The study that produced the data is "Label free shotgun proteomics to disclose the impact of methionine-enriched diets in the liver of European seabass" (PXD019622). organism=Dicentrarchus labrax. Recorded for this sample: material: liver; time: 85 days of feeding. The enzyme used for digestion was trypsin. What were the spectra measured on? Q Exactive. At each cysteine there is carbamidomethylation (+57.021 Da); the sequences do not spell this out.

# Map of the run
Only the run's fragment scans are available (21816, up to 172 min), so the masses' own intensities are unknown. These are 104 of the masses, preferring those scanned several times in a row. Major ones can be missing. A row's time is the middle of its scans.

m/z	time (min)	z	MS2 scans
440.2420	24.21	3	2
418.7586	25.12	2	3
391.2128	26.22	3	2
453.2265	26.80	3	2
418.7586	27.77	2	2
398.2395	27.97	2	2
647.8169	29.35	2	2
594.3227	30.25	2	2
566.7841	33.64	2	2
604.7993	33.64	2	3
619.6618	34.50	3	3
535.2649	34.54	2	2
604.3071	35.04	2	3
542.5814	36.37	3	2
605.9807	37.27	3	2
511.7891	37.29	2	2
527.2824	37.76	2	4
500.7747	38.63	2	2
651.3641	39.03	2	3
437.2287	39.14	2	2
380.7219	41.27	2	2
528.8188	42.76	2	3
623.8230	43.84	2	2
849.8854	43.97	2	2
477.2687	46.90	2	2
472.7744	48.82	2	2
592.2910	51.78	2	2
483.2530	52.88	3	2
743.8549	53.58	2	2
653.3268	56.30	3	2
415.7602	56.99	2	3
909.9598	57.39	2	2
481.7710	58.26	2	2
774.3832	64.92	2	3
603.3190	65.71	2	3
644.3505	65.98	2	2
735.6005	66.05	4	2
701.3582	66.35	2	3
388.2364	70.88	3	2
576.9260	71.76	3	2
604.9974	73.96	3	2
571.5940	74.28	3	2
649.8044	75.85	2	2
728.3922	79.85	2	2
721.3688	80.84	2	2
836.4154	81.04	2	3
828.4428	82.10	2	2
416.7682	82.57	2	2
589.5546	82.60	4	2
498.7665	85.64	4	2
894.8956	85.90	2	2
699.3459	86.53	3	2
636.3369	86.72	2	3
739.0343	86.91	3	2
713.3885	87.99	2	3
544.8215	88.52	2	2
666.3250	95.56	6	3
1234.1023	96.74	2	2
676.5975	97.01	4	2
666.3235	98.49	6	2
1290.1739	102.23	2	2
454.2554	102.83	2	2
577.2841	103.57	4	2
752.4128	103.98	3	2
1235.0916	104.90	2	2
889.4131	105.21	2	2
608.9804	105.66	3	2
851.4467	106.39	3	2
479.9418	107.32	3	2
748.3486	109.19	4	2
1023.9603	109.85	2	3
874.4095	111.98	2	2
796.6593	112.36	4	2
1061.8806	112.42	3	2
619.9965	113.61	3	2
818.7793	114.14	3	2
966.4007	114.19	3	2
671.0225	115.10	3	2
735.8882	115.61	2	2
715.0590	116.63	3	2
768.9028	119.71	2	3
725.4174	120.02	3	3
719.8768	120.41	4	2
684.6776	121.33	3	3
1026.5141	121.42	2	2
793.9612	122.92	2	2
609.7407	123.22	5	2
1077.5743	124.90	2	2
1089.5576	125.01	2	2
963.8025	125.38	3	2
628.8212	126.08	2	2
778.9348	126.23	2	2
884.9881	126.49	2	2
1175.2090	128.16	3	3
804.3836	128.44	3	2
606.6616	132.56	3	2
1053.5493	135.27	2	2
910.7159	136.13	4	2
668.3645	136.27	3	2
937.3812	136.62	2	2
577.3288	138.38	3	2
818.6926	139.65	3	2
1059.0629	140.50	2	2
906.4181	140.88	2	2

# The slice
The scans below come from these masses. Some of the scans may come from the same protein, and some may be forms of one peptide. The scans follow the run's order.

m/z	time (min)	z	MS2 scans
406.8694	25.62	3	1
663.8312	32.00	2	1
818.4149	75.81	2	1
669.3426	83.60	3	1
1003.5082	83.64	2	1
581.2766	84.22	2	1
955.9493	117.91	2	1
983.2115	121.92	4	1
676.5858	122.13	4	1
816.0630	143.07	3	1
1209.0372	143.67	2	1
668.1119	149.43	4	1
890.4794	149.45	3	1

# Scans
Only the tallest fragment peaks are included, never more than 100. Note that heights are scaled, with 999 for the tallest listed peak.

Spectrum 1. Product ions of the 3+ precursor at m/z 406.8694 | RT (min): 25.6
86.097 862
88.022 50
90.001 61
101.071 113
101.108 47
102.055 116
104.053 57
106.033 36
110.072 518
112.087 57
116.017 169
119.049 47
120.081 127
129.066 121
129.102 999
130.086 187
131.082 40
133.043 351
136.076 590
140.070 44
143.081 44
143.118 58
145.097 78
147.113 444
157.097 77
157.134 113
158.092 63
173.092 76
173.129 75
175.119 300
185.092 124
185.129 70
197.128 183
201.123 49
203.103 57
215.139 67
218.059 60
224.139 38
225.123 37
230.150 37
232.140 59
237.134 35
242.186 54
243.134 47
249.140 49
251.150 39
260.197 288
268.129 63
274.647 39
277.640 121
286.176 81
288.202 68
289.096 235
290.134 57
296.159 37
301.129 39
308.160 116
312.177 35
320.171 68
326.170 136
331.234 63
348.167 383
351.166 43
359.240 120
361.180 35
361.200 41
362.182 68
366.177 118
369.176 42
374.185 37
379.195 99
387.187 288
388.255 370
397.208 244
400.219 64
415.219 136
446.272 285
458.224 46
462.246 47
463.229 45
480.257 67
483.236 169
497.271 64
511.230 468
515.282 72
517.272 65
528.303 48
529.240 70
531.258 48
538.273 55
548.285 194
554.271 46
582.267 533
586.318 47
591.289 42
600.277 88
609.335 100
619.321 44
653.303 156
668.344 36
Best candidate: EVHYAACGALK
Certainty: firm, 99%
Fragment matches: 129.102 [y1-H2O] | 86.097 [immonium L/I] | 136.076 [immonium Y] | 582.267 [b5-H2O] | 110.072 [immonium H] | 511.230 [b4-H2O] | 147.113 [y1] | 348.167 [b3-H2O] | 388.255 [y4] | 133.043 [immonium C(cam)] | 260.197 [y2] | 289.096 [int ACG] | 548.285 [y5] | 130.086 [y1-NH3] | 653.303 [b6-H2O] | 129.066 [int GA] | 366.177 [b3] | 102.055 [a1] | 157.134 [int AL-CO] | 101.071 [int GA-CO] | 600.277 [b5] | 529.240 [b4] | 185.129 [int AL] | 331.234 [y3] | 218.059 [int CG] | 242.186 [y2-H2O] | 201.123 [a2] | 531.258 [y5-NH3] | 101.108 [immonium K] | 619.321 [y6] | 143.081 [int AA] | 274.647 [y5++] | 301.129 [int HY] | 237.134 [int VH]

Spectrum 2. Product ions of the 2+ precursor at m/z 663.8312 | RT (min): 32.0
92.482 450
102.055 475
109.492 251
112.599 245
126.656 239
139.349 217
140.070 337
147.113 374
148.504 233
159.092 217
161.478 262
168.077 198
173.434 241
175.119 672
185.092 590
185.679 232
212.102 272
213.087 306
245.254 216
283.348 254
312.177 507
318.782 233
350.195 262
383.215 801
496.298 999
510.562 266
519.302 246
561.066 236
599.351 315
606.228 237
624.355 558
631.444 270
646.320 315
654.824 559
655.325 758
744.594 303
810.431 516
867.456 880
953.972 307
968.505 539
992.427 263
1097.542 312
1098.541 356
Best candidate: QTETGWQLAHR
Certainty: firm, 99%
Fragment matches: 496.298 [y4] | 867.456 [y7] | 383.215 [y3] | 655.325 [p-H2O++ 13C] | 175.119 [y1] | 654.824 [p-H2O++] | 624.355 [y5] | 968.505 [y8] | 810.431 [y6] | 312.177 [y2] | 102.055 [immonium E] | 1098.541 [y9 13C] | 1097.542 [y9] | 213.087 [b2-NH3] | 212.102 [b2-H2O] | 159.092 [immonium W]

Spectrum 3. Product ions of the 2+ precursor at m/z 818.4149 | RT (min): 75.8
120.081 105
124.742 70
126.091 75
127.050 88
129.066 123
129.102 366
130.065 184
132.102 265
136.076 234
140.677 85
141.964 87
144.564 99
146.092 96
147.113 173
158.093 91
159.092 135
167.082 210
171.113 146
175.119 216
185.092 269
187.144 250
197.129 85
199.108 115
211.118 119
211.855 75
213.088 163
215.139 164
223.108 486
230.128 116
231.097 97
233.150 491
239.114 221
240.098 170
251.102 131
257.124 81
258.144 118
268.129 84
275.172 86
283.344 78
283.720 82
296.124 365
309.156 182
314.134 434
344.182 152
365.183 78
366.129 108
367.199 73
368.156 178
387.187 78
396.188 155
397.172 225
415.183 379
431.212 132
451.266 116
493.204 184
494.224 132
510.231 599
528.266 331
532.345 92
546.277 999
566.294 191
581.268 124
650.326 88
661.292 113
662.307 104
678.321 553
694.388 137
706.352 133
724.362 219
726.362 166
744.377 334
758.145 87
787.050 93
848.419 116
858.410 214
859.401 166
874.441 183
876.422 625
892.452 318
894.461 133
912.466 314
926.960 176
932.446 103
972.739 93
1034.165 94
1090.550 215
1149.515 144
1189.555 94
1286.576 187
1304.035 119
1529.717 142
Best candidate: LTPPNSNPAPTPSETI
Certainty: good, 90%
Fragment matches: 546.277 [y5] | 510.231 [int PPNSN] | 233.150 [y2] | 314.134 [int PSE] | 415.183 [int TPSE] | 296.124 [int PSE-H2O] | 744.377 [y7] | 528.266 [y5-H2O] | 892.452 [b9] | 912.466 [y9] | 132.102 [y1] | 187.144 [a2] | 724.362 [b7] | 1090.550 [b11] | 874.441 [b9-H2O] | 309.156 [int PPN] | 726.362 [y7-H2O] | 215.139 [b2] | 396.188 [int PPNS] | 344.182 [y3-H2O] | 706.352 [b7-H2O] | 894.461 [y9-H2O] | 431.212 [y4-H2O] | 581.268 [int PNSNPA] | 197.129 [b2-H2O] | 367.199 [int PAPT]
Probably mixed in: SYDATTHFETTCDDIKDIYR [z=3] - 175.119 [y1] | 251.102 [b2] | 366.129 [b3] | 451.266 [y3] | 566.294 [y4] | 694.388 [y5]

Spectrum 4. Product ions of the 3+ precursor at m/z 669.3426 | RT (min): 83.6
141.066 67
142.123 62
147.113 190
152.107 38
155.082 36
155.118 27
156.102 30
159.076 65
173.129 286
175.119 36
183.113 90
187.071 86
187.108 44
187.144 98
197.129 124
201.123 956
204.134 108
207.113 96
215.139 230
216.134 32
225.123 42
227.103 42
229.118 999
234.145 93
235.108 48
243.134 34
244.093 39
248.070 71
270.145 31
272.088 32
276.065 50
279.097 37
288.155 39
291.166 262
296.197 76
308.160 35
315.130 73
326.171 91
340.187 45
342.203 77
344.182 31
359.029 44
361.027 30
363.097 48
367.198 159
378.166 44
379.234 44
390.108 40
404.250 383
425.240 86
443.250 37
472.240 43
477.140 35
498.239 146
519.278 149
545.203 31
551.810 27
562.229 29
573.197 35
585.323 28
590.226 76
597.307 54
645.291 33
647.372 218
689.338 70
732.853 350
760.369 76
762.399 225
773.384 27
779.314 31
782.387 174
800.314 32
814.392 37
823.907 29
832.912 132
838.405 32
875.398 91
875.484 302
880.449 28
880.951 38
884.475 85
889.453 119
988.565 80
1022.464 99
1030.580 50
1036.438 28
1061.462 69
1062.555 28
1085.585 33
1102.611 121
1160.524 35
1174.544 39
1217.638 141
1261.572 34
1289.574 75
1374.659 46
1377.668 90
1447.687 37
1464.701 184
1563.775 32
Best candidate: VELTVSCDNLLDKDIGSK
Certainty: firm, 99%
Fragment matches: 229.118 [b2] | 201.123 [a2] | 404.250 [y4] | 732.853 [y13++] | 875.484 [y8] | 291.166 [y3] | 215.139 [int LT] | 762.399 [y7] | 647.372 [y6] | 147.113 [y1] | 1464.701 [y13] | 782.387 [y14++] | 519.278 [y5] | 1217.638 [y11] | 832.912 [y15++] | 197.129 [int LT-H2O] | 1102.611 [y10] | 889.453 [y16++] | 187.144 [int LT-CO] | 234.145 [y2] | 326.171 [int ELT-H2O] | 1377.668 [y12] | 425.240 [b4-H2O] | 988.565 [y9] | 342.203 [b3] | 248.070 [int SC] | 689.338 [y12++] | 276.065 [int CD] | 363.097 [int SCD] | 187.108 [int VS] | 472.240 [int LDKD] | 225.123 [int EL-H2O] | 390.108 [int CDN] | 288.155 [int TVS] | 880.951 [y16-H2O++ 13C] | 1447.687 [y13-NH3] | 443.250 [b4] | 477.140 [int SCDN] | 243.134 [int EL] | 1085.585 [y10-NH3] | 216.134 [y2-H2O] | 1563.775 [y14] | 270.145 [int TVS-H2O] | 344.182 [int ELT] | 823.907 [y15-H2O++] | 880.449 [y16-H2O++] | 773.384 [y14-H2O++] | 551.810 [y10++]

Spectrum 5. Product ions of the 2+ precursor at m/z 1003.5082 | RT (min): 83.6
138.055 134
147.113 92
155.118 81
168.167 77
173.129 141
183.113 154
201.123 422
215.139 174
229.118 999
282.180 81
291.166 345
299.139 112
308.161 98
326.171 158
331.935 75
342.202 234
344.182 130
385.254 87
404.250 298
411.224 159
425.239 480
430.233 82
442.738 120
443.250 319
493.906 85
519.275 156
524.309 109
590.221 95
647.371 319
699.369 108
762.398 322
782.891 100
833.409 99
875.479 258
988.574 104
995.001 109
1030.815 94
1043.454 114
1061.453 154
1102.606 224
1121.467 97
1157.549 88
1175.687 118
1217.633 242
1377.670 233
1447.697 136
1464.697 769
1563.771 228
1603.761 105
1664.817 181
Same neutral mass as scan 4, in a different charge state and at about the same time. Recurring here: scan 4's y7, y8, y9, y10, y11, y12, y13 and y14.
Best candidate: VELTVSCDNLLDKDIGSK
Certainty: firm, 99%
Fragment matches: 229.118 [b2] | 1464.697 [y13] | 425.239 [b4-H2O] | 201.123 [a2] | 291.166 [y3] | 762.398 [y7] | 647.371 [y6] | 443.250 [b4] | 404.250 [y4] | 875.479 [y8] | 1217.633 [y11] | 342.202 [b3] | 1377.670 [y12] | 1563.771 [y14] | 1102.606 [y10] | 1664.817 [y15] | 215.139 [int LT] | 326.171 [int ELT-H2O] | 519.275 [y5] | 344.182 [int ELT] | 995.001 [p-NH3++] | 524.309 [b5-H2O] | 988.574 [y9] | 147.113 [y1]

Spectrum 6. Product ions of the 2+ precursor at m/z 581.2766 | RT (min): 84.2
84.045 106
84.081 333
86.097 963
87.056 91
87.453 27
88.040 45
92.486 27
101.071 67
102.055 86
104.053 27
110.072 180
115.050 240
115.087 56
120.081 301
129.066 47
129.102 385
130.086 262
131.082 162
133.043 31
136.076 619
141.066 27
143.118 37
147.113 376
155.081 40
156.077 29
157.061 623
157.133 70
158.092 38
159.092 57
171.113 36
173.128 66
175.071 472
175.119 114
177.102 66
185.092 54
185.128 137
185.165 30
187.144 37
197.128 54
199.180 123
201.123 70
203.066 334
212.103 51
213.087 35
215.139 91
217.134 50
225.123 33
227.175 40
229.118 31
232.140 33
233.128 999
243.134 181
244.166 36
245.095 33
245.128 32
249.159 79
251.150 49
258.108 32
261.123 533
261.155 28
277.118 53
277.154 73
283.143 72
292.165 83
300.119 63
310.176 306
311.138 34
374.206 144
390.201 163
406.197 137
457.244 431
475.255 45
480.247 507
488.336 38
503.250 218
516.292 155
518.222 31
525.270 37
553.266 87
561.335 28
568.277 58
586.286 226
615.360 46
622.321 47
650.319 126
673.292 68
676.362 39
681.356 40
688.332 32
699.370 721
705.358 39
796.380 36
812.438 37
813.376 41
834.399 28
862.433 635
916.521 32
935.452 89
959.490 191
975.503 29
Best candidate: SDPYLEFYK
Certainty: firm, 99%
Fragment matches: 233.128 [int PY-CO] | 86.097 [immonium L/I] | 699.370 [y5] | 862.433 [y6] | 136.076 [immonium Y] | 261.123 [int PY] | 480.247 [y7++] | 175.071 [a2] | 457.244 [y3] | 129.102 [y1-H2O] | 147.113 [y1] | 203.066 [b2] | 84.081 [immonium K-NH3] | 310.176 [y2] | 120.081 [immonium F] | 130.086 [y1-NH3] | 586.286 [y4] | 503.250 [int PYLE] | 959.490 [y7] | 243.134 [int LE] | 390.201 [int LEF] | 374.206 [int PYL] | 406.197 [int YLE] | 650.319 [int PYLEF] | 84.045 [immonium E-H2O] | 215.139 [int LE-CO] | 553.266 [int YLEF] | 102.055 [immonium E] | 292.165 [y2-H2O] | 249.159 [int YL-CO] | 277.154 [int YL] | 283.143 [int FY-CO] | 300.119 [b3] | 568.277 [y4-H2O] | 185.092 [int DP-CO] | 277.118 [int EF] | 88.040 [immonium D] | 813.376 [int PYLEFY] | 681.356 [y5-H2O] | 213.087 [int DP] | 311.138 [int FY] | 225.123 [int LE-H2O]

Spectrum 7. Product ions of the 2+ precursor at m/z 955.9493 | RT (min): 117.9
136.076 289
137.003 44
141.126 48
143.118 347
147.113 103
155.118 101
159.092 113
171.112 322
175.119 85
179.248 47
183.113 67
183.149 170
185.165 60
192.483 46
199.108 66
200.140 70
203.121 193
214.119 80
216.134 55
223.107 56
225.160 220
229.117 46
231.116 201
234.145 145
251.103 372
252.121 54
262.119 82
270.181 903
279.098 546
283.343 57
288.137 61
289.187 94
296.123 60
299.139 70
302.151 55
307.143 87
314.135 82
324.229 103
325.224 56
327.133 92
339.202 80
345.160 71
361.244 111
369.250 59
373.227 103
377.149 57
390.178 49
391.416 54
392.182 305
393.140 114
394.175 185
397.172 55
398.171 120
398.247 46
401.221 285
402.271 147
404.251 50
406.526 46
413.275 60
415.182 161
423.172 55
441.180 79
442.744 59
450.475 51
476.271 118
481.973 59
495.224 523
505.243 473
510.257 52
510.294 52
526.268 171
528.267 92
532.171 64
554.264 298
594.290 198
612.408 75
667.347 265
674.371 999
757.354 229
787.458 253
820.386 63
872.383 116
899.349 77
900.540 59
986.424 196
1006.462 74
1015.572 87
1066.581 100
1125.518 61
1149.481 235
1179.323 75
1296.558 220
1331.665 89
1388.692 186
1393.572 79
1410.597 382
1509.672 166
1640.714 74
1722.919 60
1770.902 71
Best candidate: GIVMVNFYNDYVTCSK with an M+1 precursor
Certainty: firm, 99%
Fragment matches: 270.181 [b3] | 495.224 [y4] | 1410.597 [y11] | 143.118 [a2] | 171.112 [b2] | 136.076 [immonium Y] | 401.221 [b4] | 1149.481 [y9] | 757.354 [y6] | 1296.558 [y10] | 594.290 [y5] | 986.424 [y8] | 394.175 [y3] | 1509.672 [y12] | 234.145 [y2] | 872.383 [y7] | 393.140 [int YND] | 373.227 [a4] | 147.113 [y1] | 1393.572 [y11-NH3] | 1640.714 [y13] | 345.160 [int MVN] | 377.149 [y3-NH3] | 216.134 [y2-H2O]

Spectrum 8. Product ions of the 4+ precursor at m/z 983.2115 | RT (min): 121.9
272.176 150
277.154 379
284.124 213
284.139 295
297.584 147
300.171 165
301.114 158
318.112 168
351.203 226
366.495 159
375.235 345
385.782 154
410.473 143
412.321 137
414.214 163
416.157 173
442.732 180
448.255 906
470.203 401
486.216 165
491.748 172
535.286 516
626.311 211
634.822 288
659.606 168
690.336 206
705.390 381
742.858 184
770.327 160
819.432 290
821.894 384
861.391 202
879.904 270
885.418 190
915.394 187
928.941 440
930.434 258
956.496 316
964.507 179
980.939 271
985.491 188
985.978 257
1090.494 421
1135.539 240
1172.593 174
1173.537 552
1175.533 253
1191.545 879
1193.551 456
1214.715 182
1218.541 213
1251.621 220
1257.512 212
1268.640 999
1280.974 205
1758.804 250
Best candidate: YLTLTHSCNTPWADNWLVDTGSEPSQHNGLSPFGK
Certainty: good, 90%
Fragment matches: 1268.640 [y12] | 448.255 [y4] | 1191.545 [b10] | 1173.537 [b10-H2O] | 535.286 [y5] | 928.941 [y18++] | 1090.494 [b9] | 470.203 [int PWAD] | 821.894 [y16++] | 705.390 [y7] | 277.154 [b2] | 956.496 [y9] | 284.139 [int PW] | 819.432 [y8] | 634.822 [y12++] | 980.939 [b16++] | 1135.539 [y21++] | 351.203 [y3] | 1251.621 [y12-NH3] | 626.311 [y12-NH3++] | 690.336 [y13-H2O++] | 985.491 [y19++] | 742.858 [y14++] | 416.157 [int DNW] | 300.171 [int WL] | 414.214 [int NWL] | 770.327 [int PWADNW] | 301.114 [int ADN] | 272.176 [int WL-CO]

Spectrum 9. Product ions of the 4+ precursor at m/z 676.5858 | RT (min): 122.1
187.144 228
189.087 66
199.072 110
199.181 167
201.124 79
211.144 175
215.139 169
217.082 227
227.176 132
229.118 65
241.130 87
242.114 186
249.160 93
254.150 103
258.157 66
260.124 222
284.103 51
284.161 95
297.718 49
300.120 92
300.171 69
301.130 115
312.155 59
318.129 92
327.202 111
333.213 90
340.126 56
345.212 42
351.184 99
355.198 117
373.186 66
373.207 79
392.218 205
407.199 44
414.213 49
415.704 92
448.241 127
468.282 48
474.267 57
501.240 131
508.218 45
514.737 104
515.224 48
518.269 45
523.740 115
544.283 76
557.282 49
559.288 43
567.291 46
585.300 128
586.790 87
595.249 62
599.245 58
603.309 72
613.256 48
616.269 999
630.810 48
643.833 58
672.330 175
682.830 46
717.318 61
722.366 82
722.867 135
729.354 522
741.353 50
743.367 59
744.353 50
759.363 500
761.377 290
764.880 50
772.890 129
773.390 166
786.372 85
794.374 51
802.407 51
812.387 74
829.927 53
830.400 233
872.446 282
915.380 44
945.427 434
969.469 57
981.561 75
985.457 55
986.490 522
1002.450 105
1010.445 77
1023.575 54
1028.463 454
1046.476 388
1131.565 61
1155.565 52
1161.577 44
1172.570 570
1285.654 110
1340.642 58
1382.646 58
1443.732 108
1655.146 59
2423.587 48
Best candidate: TRDQDLTDTITGTLWNLSSHDSVK
Certainty: firm, 99%
Fragment matches: 616.269 [b5] | 1172.570 [y10] | 986.490 [y9] | 729.354 [b6] | 759.363 [y7] | 1028.463 [b9-H2O] | 945.427 [b8] | 1046.476 [b9] | 872.446 [y8] | 830.400 [b7] | 187.144 [int LT-CO] | 217.082 [int TD] | 260.124 [int TGT] | 242.114 [int TGT-H2O] | 672.330 [y6] | 215.139 [int LT] | 773.390 [y14++ 13C] | 722.867 [y13++ 13C] | 501.240 [b4] | 772.890 [y14++] | 585.300 [y5] | 448.241 [y4] | 301.130 [int WN] | 523.740 [b9++] | 1285.654 [y11] | 199.072 [int TD-H2O] | 1443.732 [y13] | 514.737 [b9-H2O++] | 300.120 [int TDT-H2O] | 318.129 [int TDT] | 415.704 [b7++] | 333.213 [y3] | 241.130 [b2-NH3] | 586.790 [y10++] | 722.366 [y13++] | 201.124 [int LS] | 373.207 [int TITG] | 812.387 [b7-H2O] | 300.171 [int LW] | 258.157 [b2] | 373.186 [b3] | 189.087 [int TD-CO] | 229.118 [int DL] | 599.245 [b5-NH3] | 969.469 [y9-NH3] | 340.126 [int SHD] | 802.407 [a7] | 741.353 [y7-H2O] | 414.213 [int LWN] | 630.810 [b11++] | 515.224 [b9-NH3++] | 567.291 [y5-H2O]

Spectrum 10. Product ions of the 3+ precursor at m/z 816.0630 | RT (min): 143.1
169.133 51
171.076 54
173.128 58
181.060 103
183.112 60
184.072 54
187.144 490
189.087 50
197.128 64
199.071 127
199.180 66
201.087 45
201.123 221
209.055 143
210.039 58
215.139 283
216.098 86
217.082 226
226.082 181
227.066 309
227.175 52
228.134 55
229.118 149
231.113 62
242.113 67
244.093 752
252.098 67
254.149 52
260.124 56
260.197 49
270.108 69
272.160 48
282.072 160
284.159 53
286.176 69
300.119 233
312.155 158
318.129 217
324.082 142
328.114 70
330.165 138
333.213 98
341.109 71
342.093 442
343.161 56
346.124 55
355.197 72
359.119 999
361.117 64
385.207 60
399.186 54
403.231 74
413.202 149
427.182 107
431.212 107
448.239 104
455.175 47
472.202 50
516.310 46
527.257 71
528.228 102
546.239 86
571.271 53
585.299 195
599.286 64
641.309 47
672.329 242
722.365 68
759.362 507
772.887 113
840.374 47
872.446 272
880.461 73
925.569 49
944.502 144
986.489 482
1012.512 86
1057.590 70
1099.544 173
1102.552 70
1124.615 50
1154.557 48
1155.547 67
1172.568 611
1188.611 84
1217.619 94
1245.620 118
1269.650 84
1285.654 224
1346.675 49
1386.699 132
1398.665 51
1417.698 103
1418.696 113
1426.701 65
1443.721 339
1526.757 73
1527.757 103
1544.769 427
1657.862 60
Against scan 9, the neutral mass is about 257.15 Da lighter. Shared peaks include that scan's y7, y8, y9, y10, y11, y13, y13++ and y14++. Moved by the same mass: that scan's b4 to 244.093 (b2 here), b5 to 359.119 (b3 here), b6 to 472.202 (b4 here).
Best candidate: DQDLTDTITGTLWNLSSHDSVK
Certainty: firm, 99%
Fragment matches: 359.119 [b3] | 244.093 [b2] | 1172.568 [y10] | 759.362 [y7] | 986.489 [y9] | 342.093 [b3-NH3] | 1544.769 [y14] | 1443.721 [y13] | 227.066 [b2-NH3] | 872.446 [y8] | 672.329 [y6] | 300.119 [int TDT-H2O] | 217.082 [int TD] | 1285.654 [y11] | 201.123 [int LS] | 318.129 [int TDT] | 585.299 [y5] | 226.082 [b2-H2O] | 312.155 [int DLT-H2O] | 229.118 [int DL] | 330.165 [int DLT] | 1386.699 [y12] | 199.071 [int TD-H2O] | 772.887 [y14++] | 431.212 [y4-NH3] | 448.239 [y4] | 1527.757 [y14-H2O 13C] | 333.213 [y3] | 216.098 [a2] | 1526.757 [y14-H2O] | 341.109 [b3-H2O] | 722.365 [y13++] | 1155.547 [y10-NH3] | 242.113 [int TGT-H2O] | 1426.701 [y13-NH3] | 183.112 [int LS-H2O] | 1657.862 [y15] | 173.128 [int LS-CO] | 260.124 [int TGT] | 228.134 [int NL] | 254.149 [int ITG-H2O] | 189.087 [int TD-CO] | 472.202 [b4] | 272.160 [int ITG] | 1154.557 [y10-H2O] | 455.175 [b4-NH3]
Probably mixed in: TIAECLADELINAAK [z=2] - 215.139 [b2] | 286.176 [b3] | 403.231 [y4] | 516.310 [y5] | 944.502 [y9] | 1057.590 [y10] | 1217.619 [y11] | 1417.698 [y13]

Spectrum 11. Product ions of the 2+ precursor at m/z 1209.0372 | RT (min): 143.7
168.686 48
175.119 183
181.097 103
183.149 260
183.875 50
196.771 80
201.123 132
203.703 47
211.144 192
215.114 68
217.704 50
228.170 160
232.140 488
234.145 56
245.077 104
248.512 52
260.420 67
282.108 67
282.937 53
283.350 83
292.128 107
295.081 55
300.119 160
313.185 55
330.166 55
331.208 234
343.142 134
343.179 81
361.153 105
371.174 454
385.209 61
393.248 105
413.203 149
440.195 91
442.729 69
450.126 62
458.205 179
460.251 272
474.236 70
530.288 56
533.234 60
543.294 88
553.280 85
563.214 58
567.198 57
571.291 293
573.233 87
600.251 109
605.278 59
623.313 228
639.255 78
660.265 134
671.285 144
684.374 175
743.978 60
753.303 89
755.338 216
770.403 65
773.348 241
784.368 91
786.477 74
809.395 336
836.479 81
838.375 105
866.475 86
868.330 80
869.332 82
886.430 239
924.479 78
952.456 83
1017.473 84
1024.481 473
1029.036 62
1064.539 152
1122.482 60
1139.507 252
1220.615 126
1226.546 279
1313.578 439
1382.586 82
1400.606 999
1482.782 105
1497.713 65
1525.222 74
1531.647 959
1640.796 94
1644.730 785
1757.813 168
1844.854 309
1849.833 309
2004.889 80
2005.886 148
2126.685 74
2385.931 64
Best candidate: SDPLCSLLMSSSDSQWYEVGR
Certainty: firm, 99%
Fragment matches: 1400.606 [y12] | 1531.647 [y13] | 1644.730 [y14] | 232.140 [y2] | 1024.481 [y8] | 371.174 [int PLC] | 1313.578 [y11] | 809.395 [y6] | 1844.854 [y16] | 571.291 [int PLCSL] | 1226.546 [y10] | 460.251 [y4] | 183.149 [int PL-CO] | 1139.507 [y9] | 773.348 [b7] | 886.430 [b8] | 331.208 [y3] | 623.313 [y5] | 755.338 [b7-H2O] | 211.144 [int PL] | 175.119 [y1] | 458.205 [int PLCS] | 684.374 [int PLCSLL] | 1757.813 [y15] | 300.119 [b3] | 413.203 [b4] | 2005.886 [y17 13C] | 660.265 [b6] | 343.142 [int LCS-H2O] | 201.123 [int SL] | 361.153 [int LCS] | 573.233 [b5] | 1017.473 [b9] | 1382.586 [y12-H2O] | 2004.889 [y17] | 474.236 [int LCSL] | 215.114 [y2-NH3] | 282.108 [b3-H2O] | 385.209 [a4] | 1122.482 [y9-NH3]

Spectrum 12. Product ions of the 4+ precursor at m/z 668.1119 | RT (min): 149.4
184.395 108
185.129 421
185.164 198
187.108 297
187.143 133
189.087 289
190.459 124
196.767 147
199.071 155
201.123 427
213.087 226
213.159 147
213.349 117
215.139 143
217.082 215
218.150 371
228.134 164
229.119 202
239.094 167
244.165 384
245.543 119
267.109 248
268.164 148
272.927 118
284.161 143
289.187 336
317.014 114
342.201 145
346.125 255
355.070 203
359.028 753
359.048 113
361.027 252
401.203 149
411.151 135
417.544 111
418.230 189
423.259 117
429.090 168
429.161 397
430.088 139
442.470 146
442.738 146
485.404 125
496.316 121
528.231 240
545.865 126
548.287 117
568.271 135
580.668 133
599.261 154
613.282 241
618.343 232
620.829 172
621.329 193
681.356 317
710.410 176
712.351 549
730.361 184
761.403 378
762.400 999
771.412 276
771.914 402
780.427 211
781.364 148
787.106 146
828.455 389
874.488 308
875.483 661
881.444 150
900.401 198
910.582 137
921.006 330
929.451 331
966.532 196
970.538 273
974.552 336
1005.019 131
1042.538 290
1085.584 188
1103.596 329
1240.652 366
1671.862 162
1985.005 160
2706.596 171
Best candidate: ALSEETVVSVLSTLHEVLGSSLEAAK
Certainty: firm, 99%
Fragment matches: 762.400 [y8] | 875.483 [y9] | 712.351 [b7-H2O] | 201.123 [y2-NH3] | 185.129 [b2] | 771.914 [y15++ 13C] | 244.165 [a3] | 218.150 [y2] | 1240.652 [y12] | 974.552 [y10] | 289.187 [y3] | 921.006 [y18++] | 1103.596 [y11] | 771.412 [y15++] | 970.538 [y19++] | 346.125 [int SEE] | 613.282 [b6-H2O] | 618.343 [y6] | 621.329 [y12++ 13C] | 418.230 [y4] | 1085.584 [y11-H2O] | 730.361 [b7] | 620.829 [y12++] | 401.203 [b4] | 342.201 [int EVL]

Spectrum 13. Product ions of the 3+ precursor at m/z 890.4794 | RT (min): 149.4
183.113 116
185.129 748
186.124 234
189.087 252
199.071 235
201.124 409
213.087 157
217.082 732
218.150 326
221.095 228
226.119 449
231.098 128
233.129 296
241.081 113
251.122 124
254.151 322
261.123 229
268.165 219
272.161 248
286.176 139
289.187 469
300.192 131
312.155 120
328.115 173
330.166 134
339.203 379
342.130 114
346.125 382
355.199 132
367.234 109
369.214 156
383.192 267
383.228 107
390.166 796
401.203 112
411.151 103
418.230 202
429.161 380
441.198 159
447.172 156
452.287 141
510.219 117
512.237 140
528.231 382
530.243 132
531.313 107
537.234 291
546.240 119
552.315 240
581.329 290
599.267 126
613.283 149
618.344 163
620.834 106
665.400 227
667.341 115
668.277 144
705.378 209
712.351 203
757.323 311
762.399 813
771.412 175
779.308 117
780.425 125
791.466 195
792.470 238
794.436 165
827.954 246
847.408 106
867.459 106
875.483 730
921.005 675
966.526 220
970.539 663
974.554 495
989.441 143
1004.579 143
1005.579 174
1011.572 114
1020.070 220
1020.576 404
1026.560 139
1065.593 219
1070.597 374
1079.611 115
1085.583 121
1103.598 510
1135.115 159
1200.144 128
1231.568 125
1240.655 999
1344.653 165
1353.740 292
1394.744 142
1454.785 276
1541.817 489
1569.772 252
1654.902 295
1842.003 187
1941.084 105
The same neutral mass as scan 12, at another charge and at about the same time. The peaks in common include that scan's y9, y10, y11, y12, y12++, y15++, y18++ and y19++.
Best candidate: ALSEETVVSVLSTLHEVLGSSLEAAK
Certainty: firm, 99%
Fragment matches: 1240.655 [y12] | 762.399 [y8] | 185.129 [b2] | 217.082 [int SE] | 875.483 [y9] | 921.005 [y18++] | 970.539 [y19++] | 1103.598 [y11] | 974.554 [y10] | 1541.817 [y15] | 289.187 [y3] | 201.124 [y2-NH3] | 1020.576 [y20++ 13C] | 346.125 [int SEE] | 1070.597 [y21++] | 218.150 [y2] | 254.151 [b3-H2O] | 1654.902 [y16] | 1353.740 [y13] | 1454.785 [y14] | 383.192 [b4-H2O] | 189.087 [int ST] | 272.161 [b3] | 827.954 [y16++] | 199.071 [int SE-H2O] | 1020.070 [y20++] | 268.165 [int VVS-H2O] | 705.378 [y7] | 712.351 [b7-H2O] | 418.230 [y4] | 771.412 [y15++] | 328.115 [int SEE-H2O] | 618.344 [y6] | 1135.115 [y22++] | 213.087 [int ET-H2O] | 447.172 [int SEET] | 613.283 [b6-H2O] | 512.237 [b5-H2O] | 286.176 [int VVS] | 330.166 [int LSE] | 530.243 [b5] | 300.192 [int TVV] | 231.098 [int ET] | 1085.583 [y11-H2O] | 312.155 [int LSE-H2O] | 401.203 [b4] | 531.313 [y5] | 620.834 [y12++]

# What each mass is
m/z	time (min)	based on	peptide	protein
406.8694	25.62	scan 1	EVHYAACGALK	Catenin (cadherin-associated protein), delta 1 (A0A8C4H626)
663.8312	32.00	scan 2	QTETGWQLAHR	Copine-3 (A0A8C4H1V0)
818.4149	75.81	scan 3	LTPPNSNPAPTPSETI	Copine-3 (A0A8C4H1V0)
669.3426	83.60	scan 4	VELTVSCDNLLDKDIGSK	Copine-3 (A0A8C4H1V0)
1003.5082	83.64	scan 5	VELTVSCDNLLDKDIGSK	Copine-3 (A0A8C4H1V0)
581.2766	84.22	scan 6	SDPYLEFYK	Copine-3 (A0A8C4H1V0)
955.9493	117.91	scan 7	GIVMVNFYNDYVTCSK with an M+1 precursor	dpep1
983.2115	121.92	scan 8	YLTLTHSCNTPWADNWLVDTGSEPSQHNGLSPFGK	dpep1
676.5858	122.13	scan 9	TRDQDLTDTITGTLWNLSSHDSVK	Catenin (cadherin-associated protein), delta 1 (A0A8C4H626)
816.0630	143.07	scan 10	DQDLTDTITGTLWNLSSHDSVK	Catenin (cadherin-associated protein), delta 1 (A0A8C4H626)
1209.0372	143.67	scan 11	SDPLCSLLMSSSDSQWYEVGR	Copine-3 (A0A8C4H1V0)
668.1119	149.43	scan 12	ALSEETVVSVLSTLHEVLGSSLEAAK	Catenin (cadherin-associated protein), delta 1 (A0A8C4H626)
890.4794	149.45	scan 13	ALSEETVVSVLSTLHEVLGSSLEAAK	Catenin (cadherin-associated protein), delta 1 (A0A8C4H626)

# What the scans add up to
- Scans 1, 9, 10, 12 and 13: 4 peptides of Catenin (cadherin-associated protein), delta 1 (A0A8C4H626). These scans cover residues 413-423, 453-476 and 766-791 of its 934 residues.
- Scans 2, 3, 4, 5, 6 and 11: 5 peptides of Copine-3 (A0A8C4H1V0). These scans cover residues 34-72, 184-203 and 551-566 of its 566 residues.
- Scans 7 and 8: 2 peptides of Dipeptidase (dpep1, A0A8C4I3W5). These scans cover residues 169-203 and 267-282 of its 420 residues.